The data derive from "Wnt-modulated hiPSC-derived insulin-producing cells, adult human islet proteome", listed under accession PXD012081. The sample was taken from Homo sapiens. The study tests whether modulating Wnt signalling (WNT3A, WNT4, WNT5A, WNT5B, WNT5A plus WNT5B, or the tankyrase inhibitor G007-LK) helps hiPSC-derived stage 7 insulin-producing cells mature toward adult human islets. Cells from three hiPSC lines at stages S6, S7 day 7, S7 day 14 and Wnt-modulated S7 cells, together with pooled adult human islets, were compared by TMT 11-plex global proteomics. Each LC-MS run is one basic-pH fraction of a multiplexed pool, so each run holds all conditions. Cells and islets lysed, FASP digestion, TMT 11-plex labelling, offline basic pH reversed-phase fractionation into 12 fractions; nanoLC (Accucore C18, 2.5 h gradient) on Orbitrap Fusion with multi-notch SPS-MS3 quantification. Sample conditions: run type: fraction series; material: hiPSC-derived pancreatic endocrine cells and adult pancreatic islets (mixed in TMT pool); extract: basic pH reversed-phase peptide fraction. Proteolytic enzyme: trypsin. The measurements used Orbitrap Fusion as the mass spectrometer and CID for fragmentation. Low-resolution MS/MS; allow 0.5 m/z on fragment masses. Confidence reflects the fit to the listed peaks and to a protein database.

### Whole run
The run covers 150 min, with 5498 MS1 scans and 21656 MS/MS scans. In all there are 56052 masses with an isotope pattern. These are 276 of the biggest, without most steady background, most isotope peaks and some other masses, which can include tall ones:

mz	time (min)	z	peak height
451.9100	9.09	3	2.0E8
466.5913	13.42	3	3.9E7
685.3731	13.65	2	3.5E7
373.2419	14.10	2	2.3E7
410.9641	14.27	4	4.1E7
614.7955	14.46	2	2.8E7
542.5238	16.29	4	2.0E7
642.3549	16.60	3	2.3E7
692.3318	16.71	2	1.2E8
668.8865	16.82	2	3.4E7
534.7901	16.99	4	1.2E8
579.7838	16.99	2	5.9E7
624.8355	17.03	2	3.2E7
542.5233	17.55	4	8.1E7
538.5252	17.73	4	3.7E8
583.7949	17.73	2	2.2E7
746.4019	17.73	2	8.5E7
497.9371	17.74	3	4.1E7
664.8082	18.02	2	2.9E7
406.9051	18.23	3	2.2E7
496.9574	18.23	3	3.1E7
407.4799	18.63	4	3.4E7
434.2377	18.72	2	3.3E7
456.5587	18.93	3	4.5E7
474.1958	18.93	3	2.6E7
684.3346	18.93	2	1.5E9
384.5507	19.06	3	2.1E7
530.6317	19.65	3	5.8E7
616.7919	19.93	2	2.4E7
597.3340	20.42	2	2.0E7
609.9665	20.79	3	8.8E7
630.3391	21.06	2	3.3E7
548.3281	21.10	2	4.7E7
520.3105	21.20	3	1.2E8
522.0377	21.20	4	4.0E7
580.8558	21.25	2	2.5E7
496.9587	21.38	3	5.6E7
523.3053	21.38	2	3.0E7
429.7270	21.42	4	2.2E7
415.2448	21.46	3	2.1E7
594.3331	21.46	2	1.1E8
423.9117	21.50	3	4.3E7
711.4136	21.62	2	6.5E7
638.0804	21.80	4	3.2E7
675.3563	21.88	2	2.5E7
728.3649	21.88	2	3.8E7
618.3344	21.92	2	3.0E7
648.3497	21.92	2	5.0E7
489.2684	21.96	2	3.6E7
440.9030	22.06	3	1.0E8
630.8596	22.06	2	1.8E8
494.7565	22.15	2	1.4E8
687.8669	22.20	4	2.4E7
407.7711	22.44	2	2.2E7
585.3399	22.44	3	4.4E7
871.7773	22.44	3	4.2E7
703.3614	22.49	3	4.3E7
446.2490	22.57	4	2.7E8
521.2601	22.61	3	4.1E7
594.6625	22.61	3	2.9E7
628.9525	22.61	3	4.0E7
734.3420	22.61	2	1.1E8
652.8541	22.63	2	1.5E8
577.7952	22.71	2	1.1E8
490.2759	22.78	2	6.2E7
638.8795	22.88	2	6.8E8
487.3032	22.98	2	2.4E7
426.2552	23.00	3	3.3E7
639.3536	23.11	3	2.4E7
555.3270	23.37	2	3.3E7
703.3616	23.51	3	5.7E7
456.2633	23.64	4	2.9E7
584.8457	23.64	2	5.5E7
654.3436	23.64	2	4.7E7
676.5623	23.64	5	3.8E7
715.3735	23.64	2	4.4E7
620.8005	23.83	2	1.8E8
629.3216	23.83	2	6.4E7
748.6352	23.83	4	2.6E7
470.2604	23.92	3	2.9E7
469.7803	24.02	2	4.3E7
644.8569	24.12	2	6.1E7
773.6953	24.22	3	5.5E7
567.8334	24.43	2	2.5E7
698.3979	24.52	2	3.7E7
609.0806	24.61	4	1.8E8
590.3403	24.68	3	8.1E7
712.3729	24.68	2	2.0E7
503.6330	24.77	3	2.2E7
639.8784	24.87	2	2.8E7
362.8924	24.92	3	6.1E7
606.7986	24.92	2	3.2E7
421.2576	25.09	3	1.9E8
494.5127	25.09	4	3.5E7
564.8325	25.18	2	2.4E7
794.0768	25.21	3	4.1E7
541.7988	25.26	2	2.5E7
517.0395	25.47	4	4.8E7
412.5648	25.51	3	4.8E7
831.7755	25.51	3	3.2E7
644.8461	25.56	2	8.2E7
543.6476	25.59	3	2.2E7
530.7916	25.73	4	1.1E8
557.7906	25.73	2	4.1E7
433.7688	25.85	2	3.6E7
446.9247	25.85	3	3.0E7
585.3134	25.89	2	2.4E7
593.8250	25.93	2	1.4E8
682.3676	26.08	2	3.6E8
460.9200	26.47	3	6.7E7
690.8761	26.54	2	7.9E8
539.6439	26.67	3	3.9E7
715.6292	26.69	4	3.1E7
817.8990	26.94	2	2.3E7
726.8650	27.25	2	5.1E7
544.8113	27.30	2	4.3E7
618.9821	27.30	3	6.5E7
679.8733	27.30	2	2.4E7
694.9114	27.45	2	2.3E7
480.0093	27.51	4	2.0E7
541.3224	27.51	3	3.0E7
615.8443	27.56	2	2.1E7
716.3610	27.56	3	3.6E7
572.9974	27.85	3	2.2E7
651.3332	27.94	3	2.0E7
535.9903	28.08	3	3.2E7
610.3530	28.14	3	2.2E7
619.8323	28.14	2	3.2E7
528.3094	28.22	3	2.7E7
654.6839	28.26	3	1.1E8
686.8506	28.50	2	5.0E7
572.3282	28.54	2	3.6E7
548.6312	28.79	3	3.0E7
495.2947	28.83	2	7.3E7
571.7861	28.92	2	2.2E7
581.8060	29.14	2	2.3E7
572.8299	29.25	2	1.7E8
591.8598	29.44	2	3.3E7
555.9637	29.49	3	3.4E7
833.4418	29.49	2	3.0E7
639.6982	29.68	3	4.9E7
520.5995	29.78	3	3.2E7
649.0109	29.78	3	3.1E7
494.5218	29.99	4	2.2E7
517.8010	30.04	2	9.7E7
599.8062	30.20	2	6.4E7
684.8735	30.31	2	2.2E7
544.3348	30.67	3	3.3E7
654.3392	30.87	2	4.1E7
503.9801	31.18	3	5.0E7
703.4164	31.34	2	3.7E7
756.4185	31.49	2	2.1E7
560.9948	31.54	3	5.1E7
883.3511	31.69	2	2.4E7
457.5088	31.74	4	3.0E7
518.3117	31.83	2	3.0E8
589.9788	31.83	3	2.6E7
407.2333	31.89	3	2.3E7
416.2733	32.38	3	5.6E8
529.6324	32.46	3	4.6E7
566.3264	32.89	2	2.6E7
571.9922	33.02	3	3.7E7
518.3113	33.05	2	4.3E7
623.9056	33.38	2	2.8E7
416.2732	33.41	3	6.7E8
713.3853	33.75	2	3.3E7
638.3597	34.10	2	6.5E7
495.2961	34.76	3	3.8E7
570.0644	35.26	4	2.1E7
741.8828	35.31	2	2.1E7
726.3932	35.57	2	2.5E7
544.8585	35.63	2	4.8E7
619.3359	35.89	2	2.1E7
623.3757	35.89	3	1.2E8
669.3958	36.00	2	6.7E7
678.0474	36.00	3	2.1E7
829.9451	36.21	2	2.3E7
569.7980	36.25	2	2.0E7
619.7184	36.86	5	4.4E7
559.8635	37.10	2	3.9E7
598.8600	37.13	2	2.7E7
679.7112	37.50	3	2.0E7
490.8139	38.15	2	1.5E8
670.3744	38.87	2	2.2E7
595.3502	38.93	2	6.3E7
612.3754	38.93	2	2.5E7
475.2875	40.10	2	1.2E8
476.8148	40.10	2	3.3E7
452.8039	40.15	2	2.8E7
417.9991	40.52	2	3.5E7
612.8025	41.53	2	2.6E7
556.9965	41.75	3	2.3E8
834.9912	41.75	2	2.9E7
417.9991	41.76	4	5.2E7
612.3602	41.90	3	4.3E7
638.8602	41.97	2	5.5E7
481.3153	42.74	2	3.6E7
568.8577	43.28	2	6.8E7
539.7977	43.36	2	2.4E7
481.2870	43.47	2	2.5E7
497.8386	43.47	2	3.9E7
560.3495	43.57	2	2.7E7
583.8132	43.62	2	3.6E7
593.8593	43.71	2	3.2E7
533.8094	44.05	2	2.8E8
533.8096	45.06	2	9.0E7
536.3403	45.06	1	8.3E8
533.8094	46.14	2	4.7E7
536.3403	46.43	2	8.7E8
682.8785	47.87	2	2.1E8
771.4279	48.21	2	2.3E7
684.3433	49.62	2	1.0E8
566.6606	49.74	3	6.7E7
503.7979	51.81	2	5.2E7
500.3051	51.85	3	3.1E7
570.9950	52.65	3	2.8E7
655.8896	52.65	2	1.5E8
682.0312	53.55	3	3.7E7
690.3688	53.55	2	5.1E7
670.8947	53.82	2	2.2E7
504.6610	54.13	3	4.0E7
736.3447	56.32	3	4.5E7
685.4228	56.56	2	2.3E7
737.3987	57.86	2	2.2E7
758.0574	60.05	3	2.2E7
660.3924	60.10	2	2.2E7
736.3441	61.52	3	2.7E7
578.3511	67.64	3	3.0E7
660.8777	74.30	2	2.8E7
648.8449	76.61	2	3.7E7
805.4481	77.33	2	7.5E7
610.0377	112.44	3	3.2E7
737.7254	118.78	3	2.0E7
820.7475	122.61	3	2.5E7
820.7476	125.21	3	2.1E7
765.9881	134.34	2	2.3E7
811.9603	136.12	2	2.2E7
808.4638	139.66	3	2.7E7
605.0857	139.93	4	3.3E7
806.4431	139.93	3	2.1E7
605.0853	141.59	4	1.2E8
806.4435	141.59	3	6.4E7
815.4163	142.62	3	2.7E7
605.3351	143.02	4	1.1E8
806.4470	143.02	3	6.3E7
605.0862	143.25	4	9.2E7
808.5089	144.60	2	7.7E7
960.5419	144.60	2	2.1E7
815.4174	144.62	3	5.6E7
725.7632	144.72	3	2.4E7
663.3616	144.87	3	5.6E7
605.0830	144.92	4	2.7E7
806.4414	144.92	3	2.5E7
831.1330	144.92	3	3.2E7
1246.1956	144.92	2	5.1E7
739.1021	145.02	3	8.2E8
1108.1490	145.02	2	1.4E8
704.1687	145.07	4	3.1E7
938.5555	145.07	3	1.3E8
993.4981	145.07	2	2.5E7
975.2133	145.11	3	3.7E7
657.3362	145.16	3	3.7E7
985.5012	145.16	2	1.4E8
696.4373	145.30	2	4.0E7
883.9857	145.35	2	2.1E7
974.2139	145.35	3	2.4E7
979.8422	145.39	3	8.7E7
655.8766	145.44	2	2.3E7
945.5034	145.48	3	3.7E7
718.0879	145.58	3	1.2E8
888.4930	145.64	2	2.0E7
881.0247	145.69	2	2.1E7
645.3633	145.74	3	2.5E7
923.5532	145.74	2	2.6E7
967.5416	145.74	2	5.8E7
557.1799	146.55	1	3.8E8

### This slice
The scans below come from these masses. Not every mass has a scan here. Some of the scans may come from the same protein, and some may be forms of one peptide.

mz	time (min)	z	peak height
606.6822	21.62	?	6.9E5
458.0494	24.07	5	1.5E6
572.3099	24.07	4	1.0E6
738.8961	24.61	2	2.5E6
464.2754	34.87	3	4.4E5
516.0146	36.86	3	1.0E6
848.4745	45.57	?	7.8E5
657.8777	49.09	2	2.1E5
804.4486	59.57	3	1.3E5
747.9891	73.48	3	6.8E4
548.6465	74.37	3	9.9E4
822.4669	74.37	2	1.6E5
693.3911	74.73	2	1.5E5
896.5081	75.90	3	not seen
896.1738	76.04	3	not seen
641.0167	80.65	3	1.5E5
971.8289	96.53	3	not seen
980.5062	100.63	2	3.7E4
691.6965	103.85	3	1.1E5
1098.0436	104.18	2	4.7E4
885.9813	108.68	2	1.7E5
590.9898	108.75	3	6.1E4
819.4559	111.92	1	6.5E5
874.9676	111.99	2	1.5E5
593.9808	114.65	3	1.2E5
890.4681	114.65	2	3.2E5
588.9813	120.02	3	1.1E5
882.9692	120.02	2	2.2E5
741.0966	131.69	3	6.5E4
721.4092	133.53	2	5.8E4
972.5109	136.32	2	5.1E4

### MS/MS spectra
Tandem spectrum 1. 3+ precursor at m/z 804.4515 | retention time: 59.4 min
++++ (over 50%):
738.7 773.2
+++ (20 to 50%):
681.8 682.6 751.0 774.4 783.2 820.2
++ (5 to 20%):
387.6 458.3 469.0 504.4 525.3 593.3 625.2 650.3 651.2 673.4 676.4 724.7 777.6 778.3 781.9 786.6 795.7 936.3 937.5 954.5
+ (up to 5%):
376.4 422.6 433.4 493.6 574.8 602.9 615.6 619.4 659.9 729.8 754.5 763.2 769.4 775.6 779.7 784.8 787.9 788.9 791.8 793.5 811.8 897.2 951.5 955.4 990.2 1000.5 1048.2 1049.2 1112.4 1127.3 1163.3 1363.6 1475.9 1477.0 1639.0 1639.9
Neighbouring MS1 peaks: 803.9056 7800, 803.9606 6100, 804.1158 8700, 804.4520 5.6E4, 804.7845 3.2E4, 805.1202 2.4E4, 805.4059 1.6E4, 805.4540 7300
Best candidate: [+229.1629]-K[+229.1629]TSASDVTNIYPGDAGK[+229.1629] (prob. 99%)
Source protein: Rab3 GTPase-activating protein catalytic subunit (RAB3GAP1, Q15042)
Labelled peaks: 619.4: y4, 676.4: y5, 773.2: y6, 936.3: y7, 1049.2: y8, 525.3: y8++, 1163.3: y9, 1363.6: y11, 682.6: y11++, 783.2: y13++, 1048.2: b6, 625.2: b8++, 681.8: b9++, 738.7: b10++, 820.2: b11++, 954.5: b14++, 774.4: y13-H2O++

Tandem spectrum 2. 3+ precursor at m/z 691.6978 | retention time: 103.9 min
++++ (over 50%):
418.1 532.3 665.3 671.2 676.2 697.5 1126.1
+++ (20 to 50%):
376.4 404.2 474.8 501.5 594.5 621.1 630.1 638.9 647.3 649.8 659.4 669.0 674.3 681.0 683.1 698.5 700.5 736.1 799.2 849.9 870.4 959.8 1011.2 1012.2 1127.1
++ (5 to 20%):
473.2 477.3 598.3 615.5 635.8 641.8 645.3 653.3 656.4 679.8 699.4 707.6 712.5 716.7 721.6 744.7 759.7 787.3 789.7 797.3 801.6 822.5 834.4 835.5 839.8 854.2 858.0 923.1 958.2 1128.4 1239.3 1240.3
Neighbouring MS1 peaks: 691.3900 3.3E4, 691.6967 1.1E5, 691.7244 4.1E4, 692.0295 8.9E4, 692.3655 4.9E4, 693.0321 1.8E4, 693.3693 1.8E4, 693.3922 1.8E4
Best candidate: [+229.1629]-TGLPVHIN[+0.9840]GC[+57.0215]FAVTSNR (prob. 95%)
Source protein: Sacsin (SACS, Q9NZJ4)
Labelled peaks: 477.3: y4, 647.3: y6, 501.5: b3, 598.3: b4, 697.5: b5, 418.1: b6++, 532.3: b8++, 799.2: b13++, 849.9: b14++, 834.4: b6 or y15-H2O++, 698.5: b5 13C

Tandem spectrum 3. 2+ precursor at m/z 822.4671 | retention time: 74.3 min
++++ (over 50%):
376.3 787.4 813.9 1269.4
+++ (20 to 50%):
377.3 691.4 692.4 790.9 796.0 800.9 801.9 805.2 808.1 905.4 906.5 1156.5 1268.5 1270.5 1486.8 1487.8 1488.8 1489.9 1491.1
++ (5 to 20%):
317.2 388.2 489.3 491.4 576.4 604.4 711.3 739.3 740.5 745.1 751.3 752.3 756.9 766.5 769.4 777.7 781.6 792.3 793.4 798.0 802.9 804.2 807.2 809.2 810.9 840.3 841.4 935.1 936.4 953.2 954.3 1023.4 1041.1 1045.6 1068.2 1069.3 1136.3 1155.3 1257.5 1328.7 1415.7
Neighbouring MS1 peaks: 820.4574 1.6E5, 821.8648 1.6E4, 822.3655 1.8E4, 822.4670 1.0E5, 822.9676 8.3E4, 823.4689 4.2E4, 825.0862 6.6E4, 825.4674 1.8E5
Best candidate: [+229.1629]-SATSYTLSLDK[+229.1629] (prob. 99%)
Source protein: Protein sidekick-1 (SDK1, Q7Z5N4)
Labelled peaks: 376.3: y1, 491.4: y2, 604.4: y3, 691.4: y4, 804.2: y5, 905.4: y6, 1155.3: y8, 317.2: b1, 388.2: b2, 489.3: b3, 576.4: b4, 739.3: b5, 840.3: b6, 953.2: b7, 1268.5: b10, 377.3: y1 13C

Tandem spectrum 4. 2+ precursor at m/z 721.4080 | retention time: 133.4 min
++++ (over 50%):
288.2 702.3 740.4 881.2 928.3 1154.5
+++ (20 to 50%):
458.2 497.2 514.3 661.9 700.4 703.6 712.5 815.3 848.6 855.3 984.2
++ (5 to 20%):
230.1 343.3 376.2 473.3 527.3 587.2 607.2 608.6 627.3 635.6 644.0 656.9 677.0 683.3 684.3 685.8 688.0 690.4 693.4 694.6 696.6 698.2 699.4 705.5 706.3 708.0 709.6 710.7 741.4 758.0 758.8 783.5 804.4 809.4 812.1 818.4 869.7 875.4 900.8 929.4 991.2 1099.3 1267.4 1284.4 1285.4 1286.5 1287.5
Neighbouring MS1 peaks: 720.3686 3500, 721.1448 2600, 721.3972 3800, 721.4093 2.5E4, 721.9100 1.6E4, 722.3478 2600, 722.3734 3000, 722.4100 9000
Best candidate: [+229.1629]-LDEDIIPELR (prob. 99%)
Source protein: Zinc finger MYM-type protein 1 (ZMYM1, Q5SVZ6)
Labelled peaks: 288.2: y2, 514.3: y4, 627.3: y5, 740.4: y6, 855.3: y7, 984.2: y8, 1099.3: y9, 343.3: b1, 458.2: b2, 587.2: b3, 702.3: b4, 815.3: b5, 928.3: b6, 1154.5: b8, 1267.4: b9, 497.2: y4-NH3, 684.3: b4-H2O, 712.5: p-H2O++, 741.4: y6 13C, 929.4: b6 13C

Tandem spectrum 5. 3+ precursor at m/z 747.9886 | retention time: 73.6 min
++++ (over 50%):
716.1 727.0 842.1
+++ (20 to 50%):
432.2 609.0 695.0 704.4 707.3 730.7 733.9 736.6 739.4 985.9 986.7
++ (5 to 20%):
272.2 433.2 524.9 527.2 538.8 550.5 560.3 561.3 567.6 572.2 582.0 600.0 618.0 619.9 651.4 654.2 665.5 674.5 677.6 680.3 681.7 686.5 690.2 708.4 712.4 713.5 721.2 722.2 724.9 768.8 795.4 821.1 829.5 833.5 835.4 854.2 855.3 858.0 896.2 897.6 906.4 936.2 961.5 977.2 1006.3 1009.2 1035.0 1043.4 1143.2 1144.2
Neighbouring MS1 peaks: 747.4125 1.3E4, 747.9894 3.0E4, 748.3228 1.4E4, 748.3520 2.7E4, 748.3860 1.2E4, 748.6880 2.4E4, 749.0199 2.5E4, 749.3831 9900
Best candidate: [+229.1629]-YEGQFC[+57.0215]EYDNFQC[+57.0215]PR (prob. 90%)
Source protein: Integrin beta-4 (ITGB4, P16144)
Labelled peaks: 272.2: y2, 432.2: y3, 560.3: y4, 936.2: y7, 550.5: y8++, 695.0: y10++, 854.2: b5, 572.2: b7++, 842.1: b11++, 985.9: b13++, 707.3: y5 or b4, 433.2: y3 13C, 855.3: b5 13C

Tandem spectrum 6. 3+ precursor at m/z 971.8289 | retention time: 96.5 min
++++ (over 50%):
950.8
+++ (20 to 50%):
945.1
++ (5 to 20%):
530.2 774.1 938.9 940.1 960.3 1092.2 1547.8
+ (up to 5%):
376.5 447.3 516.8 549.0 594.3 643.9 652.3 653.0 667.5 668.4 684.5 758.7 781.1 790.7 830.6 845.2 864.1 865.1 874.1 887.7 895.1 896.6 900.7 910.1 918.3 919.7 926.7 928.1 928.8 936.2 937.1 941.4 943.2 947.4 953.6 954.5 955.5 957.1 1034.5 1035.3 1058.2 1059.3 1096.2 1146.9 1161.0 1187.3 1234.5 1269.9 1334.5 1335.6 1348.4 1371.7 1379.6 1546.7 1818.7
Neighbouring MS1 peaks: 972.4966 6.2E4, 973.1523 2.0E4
Best candidate: [+229.1629]-LRFPAEDEFPDLSAHNNHM[+15.9949]AK[+229.1629] (prob. 99%)
Source protein: Creatine kinase B-type (CKB, P12277)
Labelled peaks: 684.5: y10++, 790.7: y12++, 864.1: y13++, 928.8: y14++, 1334.5: b9, 1546.7: b11, 830.6: b12++, 874.1: b13++, 1035.3: b16++, 1092.2: b17++, 1161.0: b18++, 919.7: y14-H2O++, 1335.6: b9 13C

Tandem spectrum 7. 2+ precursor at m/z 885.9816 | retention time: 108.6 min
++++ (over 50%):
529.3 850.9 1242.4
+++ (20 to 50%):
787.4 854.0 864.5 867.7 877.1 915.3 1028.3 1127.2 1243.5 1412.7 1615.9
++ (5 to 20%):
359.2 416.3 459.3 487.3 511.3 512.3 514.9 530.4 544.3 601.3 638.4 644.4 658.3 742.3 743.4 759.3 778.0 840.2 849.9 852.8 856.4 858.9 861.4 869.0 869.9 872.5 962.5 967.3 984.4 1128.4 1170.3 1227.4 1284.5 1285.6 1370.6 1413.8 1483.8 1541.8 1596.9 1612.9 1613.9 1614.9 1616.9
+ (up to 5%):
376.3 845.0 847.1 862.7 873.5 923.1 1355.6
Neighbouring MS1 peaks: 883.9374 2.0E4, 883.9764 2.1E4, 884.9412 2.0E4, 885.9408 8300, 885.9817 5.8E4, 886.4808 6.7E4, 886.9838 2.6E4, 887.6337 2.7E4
Best candidate: [+229.1629]-EGAGGGEQLVDQLIR (prob. 99%)
Source protein: F-box/WD repeat-containing protein 8 (FBXW8, Q8N3Y1)
Labelled peaks: 529.3: y4, 644.4: y5, 743.4: y6, 856.4: y7, 984.4: y8, 1227.4: y11, 1284.5: y12, 1355.6: y13, 1412.7: y14, 359.2: b1, 416.3: b2, 487.3: b3, 544.3: b4, 601.3: b5, 658.3: b6, 787.4: b7, 915.3: b8, 1028.3: b9, 1242.4: b11, 1370.6: b12, 1483.8: b13, 1596.9: b14, 511.3: y4-H2O, 967.3: y8-NH3, 459.3: a3, 759.3: a7, 877.1: p-H2O++, 530.4: y4 13C, 1243.5: b11 13C, 1285.6: y12 13C, 1413.8: y14 13C

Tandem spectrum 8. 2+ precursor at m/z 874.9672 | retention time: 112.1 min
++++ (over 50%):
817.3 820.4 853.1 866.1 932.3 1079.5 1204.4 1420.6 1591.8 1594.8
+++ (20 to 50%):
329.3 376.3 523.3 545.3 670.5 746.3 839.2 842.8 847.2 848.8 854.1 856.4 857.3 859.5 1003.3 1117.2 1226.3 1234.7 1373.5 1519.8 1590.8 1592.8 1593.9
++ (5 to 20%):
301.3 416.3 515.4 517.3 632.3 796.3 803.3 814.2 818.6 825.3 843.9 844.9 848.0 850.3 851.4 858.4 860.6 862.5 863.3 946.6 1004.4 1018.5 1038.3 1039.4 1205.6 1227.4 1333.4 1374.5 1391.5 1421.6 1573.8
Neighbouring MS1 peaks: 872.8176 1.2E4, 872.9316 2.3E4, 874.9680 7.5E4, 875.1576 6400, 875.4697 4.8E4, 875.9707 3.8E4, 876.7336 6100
Best candidate: [+229.1629]-VSESNGEFFFK[+229.1629] (prob. 99%)
Source protein: Integrator complex subunit 2 (INTS2, Q9H0H0)
Labelled peaks: 376.3: y1, 523.3: y2, 670.5: y3, 817.3: y4, 946.6: y5, 1003.3: y6, 1204.4: y8, 1333.4: y9, 1420.6: y10, 329.3: b1, 416.3: b2, 545.3: b3, 632.3: b4, 746.3: b5, 803.3: b6, 932.3: b7, 1079.5: b8, 1226.3: b9, 1373.5: b10, 301.3: a1, 517.3: a3, 866.1: p-H2O++, 1004.4: y6 13C, 1227.4: b9 13C, 1374.5: b10 13C, 1421.6: y10 13C

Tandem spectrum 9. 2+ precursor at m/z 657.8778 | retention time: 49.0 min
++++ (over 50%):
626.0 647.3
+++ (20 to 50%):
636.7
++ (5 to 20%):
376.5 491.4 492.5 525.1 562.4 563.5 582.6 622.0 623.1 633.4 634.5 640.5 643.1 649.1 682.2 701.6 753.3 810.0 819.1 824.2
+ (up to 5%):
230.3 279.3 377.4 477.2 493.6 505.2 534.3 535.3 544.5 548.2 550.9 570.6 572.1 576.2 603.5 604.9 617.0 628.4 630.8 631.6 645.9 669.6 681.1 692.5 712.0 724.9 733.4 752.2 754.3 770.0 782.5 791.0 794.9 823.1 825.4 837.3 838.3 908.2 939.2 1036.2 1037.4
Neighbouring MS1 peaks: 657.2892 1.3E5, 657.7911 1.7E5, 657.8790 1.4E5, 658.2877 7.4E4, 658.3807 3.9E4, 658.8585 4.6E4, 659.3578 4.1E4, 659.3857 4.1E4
Best candidate: [+229.1629]-M[+15.9949]NAYLTK[+229.1629] (prob. 90%)
Source protein: Isoform 4 of Disks large homolog 2 (DLG2, Q15700-4)
Labelled peaks: 376.5: y1, 491.4: b2, 562.4: b3, 534.3: a3, 649.1: p-H2O++

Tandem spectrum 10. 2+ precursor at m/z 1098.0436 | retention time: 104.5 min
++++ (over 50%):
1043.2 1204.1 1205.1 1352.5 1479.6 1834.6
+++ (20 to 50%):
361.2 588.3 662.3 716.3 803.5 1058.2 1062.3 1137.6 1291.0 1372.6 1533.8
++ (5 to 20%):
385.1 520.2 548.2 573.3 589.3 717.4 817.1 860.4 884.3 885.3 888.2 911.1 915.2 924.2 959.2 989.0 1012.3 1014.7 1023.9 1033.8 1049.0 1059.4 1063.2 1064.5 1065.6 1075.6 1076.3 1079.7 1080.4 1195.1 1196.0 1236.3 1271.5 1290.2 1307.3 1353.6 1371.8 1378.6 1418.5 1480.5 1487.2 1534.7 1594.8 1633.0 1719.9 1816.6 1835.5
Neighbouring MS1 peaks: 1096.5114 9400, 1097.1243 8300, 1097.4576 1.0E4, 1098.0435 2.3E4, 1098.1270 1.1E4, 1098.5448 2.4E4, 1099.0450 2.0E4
Best candidate: [+229.1629]-GTGGVDTAAVGGVFDVSN[+0.9840]ADR (prob. 99%)
Source protein: Creatine kinase B-type (CKB, P12277)
Labelled peaks: 361.2: y3, 662.3: y6, 924.2: y8, 1080.4: y10, 1137.6: y11, 1236.3: y12, 1378.6: y14, 1479.6: y15, 1594.8: y16, 716.3: b6, 817.1: b7, 888.2: b8, 959.2: b9, 1271.5: b13, 1418.5: b14, 1533.8: b15, 1633.0: b16, 1719.9: b17, 1834.6: b18, 1816.6: b18-H2O, 573.3: a5, 860.4: a8, 717.4: b6 13C, 1480.5: y15 13C, 1534.7: b15 13C, 1835.5: b18 13C

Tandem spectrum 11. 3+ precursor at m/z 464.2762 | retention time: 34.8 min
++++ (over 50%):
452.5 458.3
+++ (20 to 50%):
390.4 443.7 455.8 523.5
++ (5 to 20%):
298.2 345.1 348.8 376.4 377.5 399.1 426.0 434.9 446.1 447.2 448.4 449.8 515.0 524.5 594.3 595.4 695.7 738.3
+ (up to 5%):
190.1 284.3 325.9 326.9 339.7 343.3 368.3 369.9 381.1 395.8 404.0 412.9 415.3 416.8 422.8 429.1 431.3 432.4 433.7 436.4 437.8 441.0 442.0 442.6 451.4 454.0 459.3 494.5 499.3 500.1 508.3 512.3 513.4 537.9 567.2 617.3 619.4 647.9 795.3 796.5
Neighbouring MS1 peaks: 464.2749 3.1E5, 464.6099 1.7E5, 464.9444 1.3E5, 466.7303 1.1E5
Best candidate: [+229.1629]-DLHTTAFK[+229.1629] (prob. 99%)
Source protein: General transcription factor 3C polypeptide 1 (GTF3C1, Q12789)
Labelled peaks: 376.4: y1, 523.5: y2, 594.3: y3, 695.7: y4, 796.5: y5, 399.1: y5++, 345.1: b1, 458.3: b2, 434.9: b6++, 515.0: y7-H2O++, 426.0: b6-H2O++, 459.3: b2 13C, 524.5: y2 13C

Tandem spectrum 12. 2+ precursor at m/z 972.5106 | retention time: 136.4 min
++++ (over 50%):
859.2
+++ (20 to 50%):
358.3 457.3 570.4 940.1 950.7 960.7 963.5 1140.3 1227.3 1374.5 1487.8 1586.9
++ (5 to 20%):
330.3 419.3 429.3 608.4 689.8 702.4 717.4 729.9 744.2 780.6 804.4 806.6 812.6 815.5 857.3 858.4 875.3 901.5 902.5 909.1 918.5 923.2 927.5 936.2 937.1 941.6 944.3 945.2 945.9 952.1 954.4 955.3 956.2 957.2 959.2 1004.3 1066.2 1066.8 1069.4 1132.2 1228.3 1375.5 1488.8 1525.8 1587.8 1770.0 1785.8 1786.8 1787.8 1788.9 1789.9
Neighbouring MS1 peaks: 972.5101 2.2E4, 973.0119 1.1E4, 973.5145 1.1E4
Best candidate: [+229.1629]-QVIFSAEQTYELMR (prob. 99%)
Source protein: Nuclear pore complex protein Nup85 (NUP85, Q9BW27)
Labelled peaks: 419.3: y3, 812.6: y6, 940.1: y7, 1069.4: y8, 1140.3: y9, 1227.3: y10, 1374.5: y11, 1487.8: y12, 744.2: y12++, 1586.9: y13, 358.3: b1, 457.3: b2, 570.4: b3, 717.4: b4, 804.4: b5, 875.3: b6, 1004.3: b7, 1525.8: b11, 1770.0: b13, 857.3: b6-H2O, 330.3: a1, 429.3: a2, 963.5: p-H2O++, 1228.3: y10 13C, 1375.5: y11 13C, 1488.8: y12 13C, 1587.8: y13 13C

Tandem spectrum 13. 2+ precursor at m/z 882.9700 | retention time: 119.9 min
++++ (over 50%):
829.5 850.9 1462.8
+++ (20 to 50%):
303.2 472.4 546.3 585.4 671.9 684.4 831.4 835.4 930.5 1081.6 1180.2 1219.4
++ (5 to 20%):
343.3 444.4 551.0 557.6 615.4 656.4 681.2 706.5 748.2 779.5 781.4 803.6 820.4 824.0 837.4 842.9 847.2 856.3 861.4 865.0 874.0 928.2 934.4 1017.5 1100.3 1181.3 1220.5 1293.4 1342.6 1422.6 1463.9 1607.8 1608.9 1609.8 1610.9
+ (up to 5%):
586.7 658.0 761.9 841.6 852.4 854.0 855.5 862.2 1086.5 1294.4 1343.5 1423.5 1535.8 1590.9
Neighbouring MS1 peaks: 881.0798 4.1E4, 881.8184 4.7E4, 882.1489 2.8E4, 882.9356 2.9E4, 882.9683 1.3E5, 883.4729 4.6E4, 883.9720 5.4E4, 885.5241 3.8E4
Best candidate: [+229.1629]-LEIVFVSSDQDQR (prob. 99%)
Source protein: Nucleoredoxin (NXN, Q6DKJ4)
Labelled peaks: 303.2: y2, 546.3: y4, 748.2: y6, 835.4: y7, 934.4: y8, 1081.6: y9, 1180.2: y10, 1293.4: y11, 1422.6: y12, 343.3: b1, 472.4: b2, 585.4: b3, 684.4: b4, 831.4: b5, 930.5: b6, 1017.5: b7, 1219.4: b9, 1462.8: b11, 1590.9: b12, 1086.5: b8-H2O, 444.4: a2, 656.4: a4, 803.6: a5, 874.0: p-H2O++, 1181.3: y10 13C, 1220.5: b9 13C, 1294.4: y11 13C, 1423.5: y12 13C, 1463.9: b11 13C

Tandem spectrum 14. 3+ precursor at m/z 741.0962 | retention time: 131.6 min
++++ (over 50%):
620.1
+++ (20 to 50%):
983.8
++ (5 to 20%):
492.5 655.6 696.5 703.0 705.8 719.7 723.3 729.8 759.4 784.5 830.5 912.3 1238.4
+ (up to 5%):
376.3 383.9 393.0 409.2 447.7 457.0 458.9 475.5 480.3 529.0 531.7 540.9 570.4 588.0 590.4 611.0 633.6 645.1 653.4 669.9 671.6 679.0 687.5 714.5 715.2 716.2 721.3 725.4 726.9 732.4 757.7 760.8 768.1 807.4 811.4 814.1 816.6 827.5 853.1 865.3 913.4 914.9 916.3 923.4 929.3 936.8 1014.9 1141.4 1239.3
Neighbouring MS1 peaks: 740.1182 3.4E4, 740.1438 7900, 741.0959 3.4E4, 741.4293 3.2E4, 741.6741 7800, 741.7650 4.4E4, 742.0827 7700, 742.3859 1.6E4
Best candidate: [+229.1629]-VIQTLQAPPDVAPTSVTVR (prob. 99%)
Source protein: Protein sidekick-1 (SDK1, Q7Z5N4)
Labelled peaks: 759.4: y7, 830.5: y8, 620.1: y12++, 655.6: y13++, 671.6: b4, 784.5: b5, 983.8: b7, 492.5: b7++, 696.5: b11++, 653.4: b4-H2O

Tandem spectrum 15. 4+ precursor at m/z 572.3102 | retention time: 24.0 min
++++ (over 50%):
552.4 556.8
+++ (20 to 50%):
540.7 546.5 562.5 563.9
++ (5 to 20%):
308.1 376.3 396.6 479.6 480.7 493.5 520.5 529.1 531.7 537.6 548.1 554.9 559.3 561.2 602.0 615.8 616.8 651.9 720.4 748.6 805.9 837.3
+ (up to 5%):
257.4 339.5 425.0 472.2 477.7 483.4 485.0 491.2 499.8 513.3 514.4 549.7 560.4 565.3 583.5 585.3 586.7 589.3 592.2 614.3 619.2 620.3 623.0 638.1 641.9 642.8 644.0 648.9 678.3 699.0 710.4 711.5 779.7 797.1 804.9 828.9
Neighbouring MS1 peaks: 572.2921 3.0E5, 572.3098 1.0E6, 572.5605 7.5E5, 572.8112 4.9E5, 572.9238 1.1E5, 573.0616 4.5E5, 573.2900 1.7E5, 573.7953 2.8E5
Best candidate: [+229.1629]-NPVHNGHALLM[+15.9949]QDTHK[+229.1629] (prob. 99%)
Source protein: Bifunctional 3'-phosphoadenosine 5'-phosphosulfate synthase 1 (PAPSS1, O43252)
Labelled peaks: 376.3: y1, 513.3: y2, 308.1: y3++, 559.3: y7++, 537.6: y12+++, 529.1: b8++, 837.3: b13++, 493.5: b7++ or y11-H2O+++

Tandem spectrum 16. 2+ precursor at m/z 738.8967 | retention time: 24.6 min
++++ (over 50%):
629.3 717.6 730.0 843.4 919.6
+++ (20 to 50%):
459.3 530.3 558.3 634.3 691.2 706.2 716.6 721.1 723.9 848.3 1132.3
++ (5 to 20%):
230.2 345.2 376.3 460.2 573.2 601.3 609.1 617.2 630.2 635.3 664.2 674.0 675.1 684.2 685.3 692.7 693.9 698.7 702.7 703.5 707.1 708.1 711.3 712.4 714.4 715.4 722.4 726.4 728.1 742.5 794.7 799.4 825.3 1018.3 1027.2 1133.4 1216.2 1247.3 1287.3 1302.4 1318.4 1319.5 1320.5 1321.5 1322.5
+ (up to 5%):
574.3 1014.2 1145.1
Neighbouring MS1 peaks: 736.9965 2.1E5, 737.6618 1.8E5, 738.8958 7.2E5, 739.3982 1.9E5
Best candidate: [+229.1629]-DNVALTPSSTSR (prob. 99%)
Source protein: Protein sidekick-1 (SDK1, Q7Z5N4)
Labelled peaks: 634.3: y6, 848.3: y8, 919.6: y9, 1018.3: y10, 345.2: b1, 459.3: b2, 558.3: b3, 629.3: b4, 742.5: b5, 843.4: b6, 617.2: y6-NH3, 530.3: a3, 601.3: a4, 714.4: a5, 730.0: p-H2O++, 630.2: b4 13C, 635.3: y6 13C

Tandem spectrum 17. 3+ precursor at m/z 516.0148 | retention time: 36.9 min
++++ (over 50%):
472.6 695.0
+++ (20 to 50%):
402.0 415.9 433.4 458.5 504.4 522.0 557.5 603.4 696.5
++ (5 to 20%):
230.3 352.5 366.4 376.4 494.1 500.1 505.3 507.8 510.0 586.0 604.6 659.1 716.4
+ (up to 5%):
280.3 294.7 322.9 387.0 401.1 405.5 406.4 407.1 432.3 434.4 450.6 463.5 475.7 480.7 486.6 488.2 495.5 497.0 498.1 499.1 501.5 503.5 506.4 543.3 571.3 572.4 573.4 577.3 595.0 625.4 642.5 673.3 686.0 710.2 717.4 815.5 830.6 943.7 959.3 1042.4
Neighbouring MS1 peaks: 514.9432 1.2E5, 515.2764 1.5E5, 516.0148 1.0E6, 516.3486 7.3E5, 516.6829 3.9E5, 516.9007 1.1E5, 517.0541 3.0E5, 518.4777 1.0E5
Best candidate: [+229.1629]-K[+229.1629]GSVLVAGK[+229.1629] (prob. 99%)
Source protein: Translation initiation factor IF-2, mitochondrial (MTIF2, P46199)
Labelled peaks: 376.4: y1, 433.4: y2, 504.4: y3, 603.4: y4, 716.4: y5, 815.5: y6, 322.9: b2++, 366.4: b3++, 830.6: b4, 415.9: b4++, 943.7: b5, 472.6: b5++, 522.0: b6++, 557.5: b7++, 586.0: b8++, 434.4: y2 13C, 505.3: y3 13C, 717.4: y5 13C

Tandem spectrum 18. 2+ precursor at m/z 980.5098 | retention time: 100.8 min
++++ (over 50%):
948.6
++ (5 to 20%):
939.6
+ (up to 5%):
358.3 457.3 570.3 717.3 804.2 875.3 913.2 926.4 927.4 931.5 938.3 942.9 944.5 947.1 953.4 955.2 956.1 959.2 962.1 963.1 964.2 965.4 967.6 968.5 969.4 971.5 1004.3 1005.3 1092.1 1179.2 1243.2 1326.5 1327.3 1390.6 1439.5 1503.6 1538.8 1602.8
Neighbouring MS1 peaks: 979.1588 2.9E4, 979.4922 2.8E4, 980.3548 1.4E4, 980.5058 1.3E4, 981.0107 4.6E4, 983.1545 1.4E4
Against scan 12, the neutral mass is about 16.00 Da heavier. Recurring here: that scan's b3 and b7. Moved by the same mass: that scan's y11 to 1390.6.
Best candidate: [+229.1629]-QVIFSAEQTYELM[+15.9949]R (prob. 90%)
Source protein: Nuclear pore complex protein Nup85 (NUP85, Q9BW27)
Labelled peaks: 1390.6: y11, 570.3: b3, 1004.3: b7, 971.5: p-H2O++, 1005.3: b7 13C

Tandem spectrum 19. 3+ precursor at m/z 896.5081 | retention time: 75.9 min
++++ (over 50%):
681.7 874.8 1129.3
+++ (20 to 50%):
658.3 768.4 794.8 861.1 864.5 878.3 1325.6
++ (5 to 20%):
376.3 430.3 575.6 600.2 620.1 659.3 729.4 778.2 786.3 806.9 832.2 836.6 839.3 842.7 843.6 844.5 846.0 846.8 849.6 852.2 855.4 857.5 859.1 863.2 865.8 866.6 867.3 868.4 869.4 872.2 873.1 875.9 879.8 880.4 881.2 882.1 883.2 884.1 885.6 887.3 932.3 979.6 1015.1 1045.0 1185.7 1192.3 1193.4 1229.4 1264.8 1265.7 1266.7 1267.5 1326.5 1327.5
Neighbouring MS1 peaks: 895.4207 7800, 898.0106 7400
Best candidate: [+229.1629]-SLPAPVAQRPDSPGGGLQAPGQK[+229.1629] selected as M+1 (prob. 99%)
Source protein: Intracellular hyaluronan-binding protein 4 (HABP4, Q5JVS0)
Labelled peaks: 376.3: y1, 658.3: y4, 729.4: y5, 857.5: y6, 620.1: y11++, 1325.6: y12, 1045.0: y19++, 1129.3: y21++, 1185.7: y22++, 430.3: b2, 575.6: b9++, 681.7: b11++, 859.1: b16++, 979.6: b18++, 1015.1: b19++, 659.3: y4 13C, 1326.5: y12 13C

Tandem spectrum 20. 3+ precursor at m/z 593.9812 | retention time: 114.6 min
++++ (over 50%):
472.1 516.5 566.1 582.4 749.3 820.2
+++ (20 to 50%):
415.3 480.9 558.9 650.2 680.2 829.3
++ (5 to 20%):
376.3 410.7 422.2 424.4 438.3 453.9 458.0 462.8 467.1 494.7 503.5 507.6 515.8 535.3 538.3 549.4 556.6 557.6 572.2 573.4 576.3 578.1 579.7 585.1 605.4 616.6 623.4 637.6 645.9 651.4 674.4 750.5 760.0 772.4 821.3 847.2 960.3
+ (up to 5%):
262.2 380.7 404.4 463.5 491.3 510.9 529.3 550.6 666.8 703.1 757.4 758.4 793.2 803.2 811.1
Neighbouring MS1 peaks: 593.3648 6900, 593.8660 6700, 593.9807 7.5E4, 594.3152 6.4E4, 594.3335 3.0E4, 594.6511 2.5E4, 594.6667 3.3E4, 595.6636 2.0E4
Best candidate: [+229.1629]-TAFPNSIAVDLC[+57.0215]SR (prob. 99%)
Source protein: HEAT repeat-containing protein 3 (HEATR3, Q7Z4Q2)
Labelled peaks: 262.2: y2, 422.2: y3, 535.3: y4, 650.2: y5, 749.3: y6, 820.2: y7, 410.7: y7++, 467.1: y8++, 510.9: y9++, 616.6: y11++, 549.4: b3, 847.2: b6, 960.3: b7, 480.9: b7++, 516.5: b8++, 566.1: b9++, 623.4: b10++, 760.0: b12++, 558.9: y10-H2O++, 829.3: b6-H2O, 472.1: b7-H2O++, 550.6: b3 13C, 651.4: y5 13C, 821.3: y7 13C

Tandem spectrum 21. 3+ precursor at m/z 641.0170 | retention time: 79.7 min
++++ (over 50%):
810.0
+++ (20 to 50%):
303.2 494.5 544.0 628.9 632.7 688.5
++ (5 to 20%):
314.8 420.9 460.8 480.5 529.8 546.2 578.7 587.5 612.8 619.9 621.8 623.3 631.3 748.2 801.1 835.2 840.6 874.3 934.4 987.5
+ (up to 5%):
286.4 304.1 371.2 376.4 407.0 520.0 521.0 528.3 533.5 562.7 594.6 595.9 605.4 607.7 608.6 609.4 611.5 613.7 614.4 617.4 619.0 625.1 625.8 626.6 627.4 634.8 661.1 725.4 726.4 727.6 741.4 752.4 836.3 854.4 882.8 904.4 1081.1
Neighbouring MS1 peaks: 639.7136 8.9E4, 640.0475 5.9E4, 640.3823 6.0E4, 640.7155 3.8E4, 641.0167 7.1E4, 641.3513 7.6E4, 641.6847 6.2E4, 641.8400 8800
Against scan 13, this peptide measures about 156.10 Da heavier. Shared peaks include that scan's y2, y4, y6, y7 and y8. Shifted by that mass: that scan's b3 to 741.4 (b4 here), b4 to 840.6 (b5 here), b5 to 987.5 (b6 here).
Best candidate: [+229.1629]-RLEIVFVSSDQDQR (prob. 99%)
Source protein: Nucleoredoxin (NXN, Q6DKJ4)
Labelled peaks: 303.2: y2, 546.2: y4, 748.2: y6, 835.2: y7, 934.4: y8, 741.4: b4, 840.6: b5, 420.9: b5++, 987.5: b6, 494.5: b6++, 544.0: b7++, 587.5: b8++, 631.3: b9++, 688.5: b10++, 810.0: b12++, 836.3: y7 13C

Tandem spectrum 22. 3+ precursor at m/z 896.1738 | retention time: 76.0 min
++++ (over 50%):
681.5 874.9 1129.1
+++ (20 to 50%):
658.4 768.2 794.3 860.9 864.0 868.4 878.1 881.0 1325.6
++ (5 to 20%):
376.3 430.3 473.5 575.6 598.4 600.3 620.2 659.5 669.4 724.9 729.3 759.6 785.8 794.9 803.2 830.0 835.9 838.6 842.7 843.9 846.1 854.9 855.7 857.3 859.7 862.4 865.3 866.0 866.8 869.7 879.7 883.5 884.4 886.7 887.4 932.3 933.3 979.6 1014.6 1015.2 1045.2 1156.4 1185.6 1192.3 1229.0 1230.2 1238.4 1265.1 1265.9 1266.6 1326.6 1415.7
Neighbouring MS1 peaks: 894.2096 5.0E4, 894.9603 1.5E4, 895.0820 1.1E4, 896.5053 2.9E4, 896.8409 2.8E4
Best candidate: [+229.1629]-SLPAPVAQRPDSPGGGLQAPGQK[+229.1629] (prob. 99%)
Source protein: Intracellular hyaluronan-binding protein 4 (HABP4, Q5JVS0)
Labelled peaks: 376.3: y1, 658.4: y4, 729.3: y5, 857.3: y6, 620.2: y11++, 1325.6: y12, 1045.2: y19++, 1129.1: y21++, 1185.6: y22++, 430.3: b2, 598.4: b4, 575.6: b9++, 681.5: b11++, 724.9: b12++, 979.6: b18++, 1015.2: b19++, 1156.4: b22++, 838.6: y15-H2O++, 659.5: y4 13C, 1326.6: y12 13C

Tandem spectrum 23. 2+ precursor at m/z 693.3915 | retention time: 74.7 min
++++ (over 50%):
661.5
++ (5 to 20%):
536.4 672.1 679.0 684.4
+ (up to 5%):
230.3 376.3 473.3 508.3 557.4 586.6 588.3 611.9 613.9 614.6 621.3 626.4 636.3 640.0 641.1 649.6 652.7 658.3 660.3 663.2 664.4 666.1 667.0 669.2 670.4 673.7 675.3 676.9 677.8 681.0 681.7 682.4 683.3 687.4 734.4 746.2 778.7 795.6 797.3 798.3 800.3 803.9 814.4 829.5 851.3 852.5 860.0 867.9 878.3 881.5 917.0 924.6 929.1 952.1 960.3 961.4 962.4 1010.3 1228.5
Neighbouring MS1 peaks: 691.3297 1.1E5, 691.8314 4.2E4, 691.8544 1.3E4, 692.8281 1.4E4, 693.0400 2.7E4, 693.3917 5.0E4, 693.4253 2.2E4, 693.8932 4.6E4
Best candidate: [+229.1629]-YDILM[+15.9949]EK[+229.1629] (prob. 90%)
Source protein: General transcription factor 3C polypeptide 1 (GTF3C1, Q12789)
Labelled peaks: 376.3: y1, 508.3: b2, 621.3: b3, 684.4: p-H2O++

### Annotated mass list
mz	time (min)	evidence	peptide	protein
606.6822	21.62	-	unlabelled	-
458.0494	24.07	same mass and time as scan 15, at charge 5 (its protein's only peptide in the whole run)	[+229.1629]-NPVHNGHALLM[+15.9949]QDTHK[+229.1629]	PAPSS1 (rests on one peptide)
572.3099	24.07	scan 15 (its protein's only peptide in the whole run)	[+229.1629]-NPVHNGHALLM[+15.9949]QDTHK[+229.1629]	PAPSS1 (rests on one peptide)
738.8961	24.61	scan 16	[+229.1629]-DNVALTPSSTSR	SDK1
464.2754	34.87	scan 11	[+229.1629]-DLHTTAFK[+229.1629]	GTF3C1
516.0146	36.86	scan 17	[+229.1629]-K[+229.1629]GSVLVAGK[+229.1629]	MTIF2
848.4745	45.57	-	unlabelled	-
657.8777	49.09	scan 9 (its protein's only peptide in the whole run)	[+229.1629]-M[+15.9949]NAYLTK[+229.1629]	DLG2 (rests on one peptide)
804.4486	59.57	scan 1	[+229.1629]-K[+229.1629]TSASDVTNIYPGDAGK[+229.1629]	RAB3GAP1
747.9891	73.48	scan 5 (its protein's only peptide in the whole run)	[+229.1629]-YEGQFC[+57.0215]EYDNFQC[+57.0215]PR	ITGB4 (rests on one peptide)
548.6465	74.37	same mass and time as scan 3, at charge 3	[+229.1629]-SATSYTLSLDK[+229.1629]	SDK1
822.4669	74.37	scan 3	[+229.1629]-SATSYTLSLDK[+229.1629]	SDK1
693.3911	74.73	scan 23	[+229.1629]-YDILM[+15.9949]EK[+229.1629]	GTF3C1
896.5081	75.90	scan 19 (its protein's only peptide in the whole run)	[+229.1629]-SLPAPVAQRPDSPGGGLQAPGQK[+229.1629] selected as M+1	HABP4 (rests on one peptide)
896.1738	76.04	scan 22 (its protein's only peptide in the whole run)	[+229.1629]-SLPAPVAQRPDSPGGGLQAPGQK[+229.1629]	HABP4 (rests on one peptide)
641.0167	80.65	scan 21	[+229.1629]-RLEIVFVSSDQDQR	NXN
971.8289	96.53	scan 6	[+229.1629]-LRFPAEDEFPDLSAHNNHM[+15.9949]AK[+229.1629]	CKB
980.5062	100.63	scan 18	[+229.1629]-QVIFSAEQTYELM[+15.9949]R	NUP85
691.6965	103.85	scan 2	[+229.1629]-TGLPVHIN[+0.9840]GC[+57.0215]FAVTSNR	SACS
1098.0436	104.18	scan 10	[+229.1629]-GTGGVDTAAVGGVFDVSN[+0.9840]ADR	CKB
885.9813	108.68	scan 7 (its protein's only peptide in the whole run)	[+229.1629]-EGAGGGEQLVDQLIR	FBXW8 (rests on one peptide)
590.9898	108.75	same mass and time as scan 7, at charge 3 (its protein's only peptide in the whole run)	[+229.1629]-EGAGGGEQLVDQLIR	FBXW8 (rests on one peptide)
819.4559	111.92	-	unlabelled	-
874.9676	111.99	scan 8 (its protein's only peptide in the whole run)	[+229.1629]-VSESNGEFFFK[+229.1629]	INTS2 (rests on one peptide)
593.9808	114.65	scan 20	[+229.1629]-TAFPNSIAVDLC[+57.0215]SR	HEATR3
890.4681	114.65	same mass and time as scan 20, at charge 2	[+229.1629]-TAFPNSIAVDLC[+57.0215]SR	HEATR3
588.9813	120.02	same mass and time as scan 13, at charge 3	[+229.1629]-LEIVFVSSDQDQR	NXN
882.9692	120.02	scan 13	[+229.1629]-LEIVFVSSDQDQR	NXN
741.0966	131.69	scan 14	[+229.1629]-VIQTLQAPPDVAPTSVTVR	SDK1
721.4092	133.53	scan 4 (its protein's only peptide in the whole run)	[+229.1629]-LDEDIIPELR	ZMYM1 (rests on one peptide)
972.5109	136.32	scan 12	[+229.1629]-QVIFSAEQTYELMR	NUP85

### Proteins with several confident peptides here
- Scans 3, 14 and 16: 3 peptides of Protein sidekick-1 (SDK1, Q7Z5N4). These scans cover residues 612-623, 1165-1183 and 1957-1967 of its 2213 residues.
- Scans 6 and 10: 2 peptides of Creatine kinase B-type (CKB, P12277). These scans cover residues 12-32 and 321-341 of its 381 residues.
- Scans 11 and 23: 2 peptides of General transcription factor 3C polypeptide 1 (GTF3C1, Q12789). These scans cover residues 196-203 and 255-261 of its 2109 residues.
- Scans 13 and 21: 2 peptides of Nucleoredoxin (NXN, Q6DKJ4). These scans cover residues 85-98 of its 435 residues.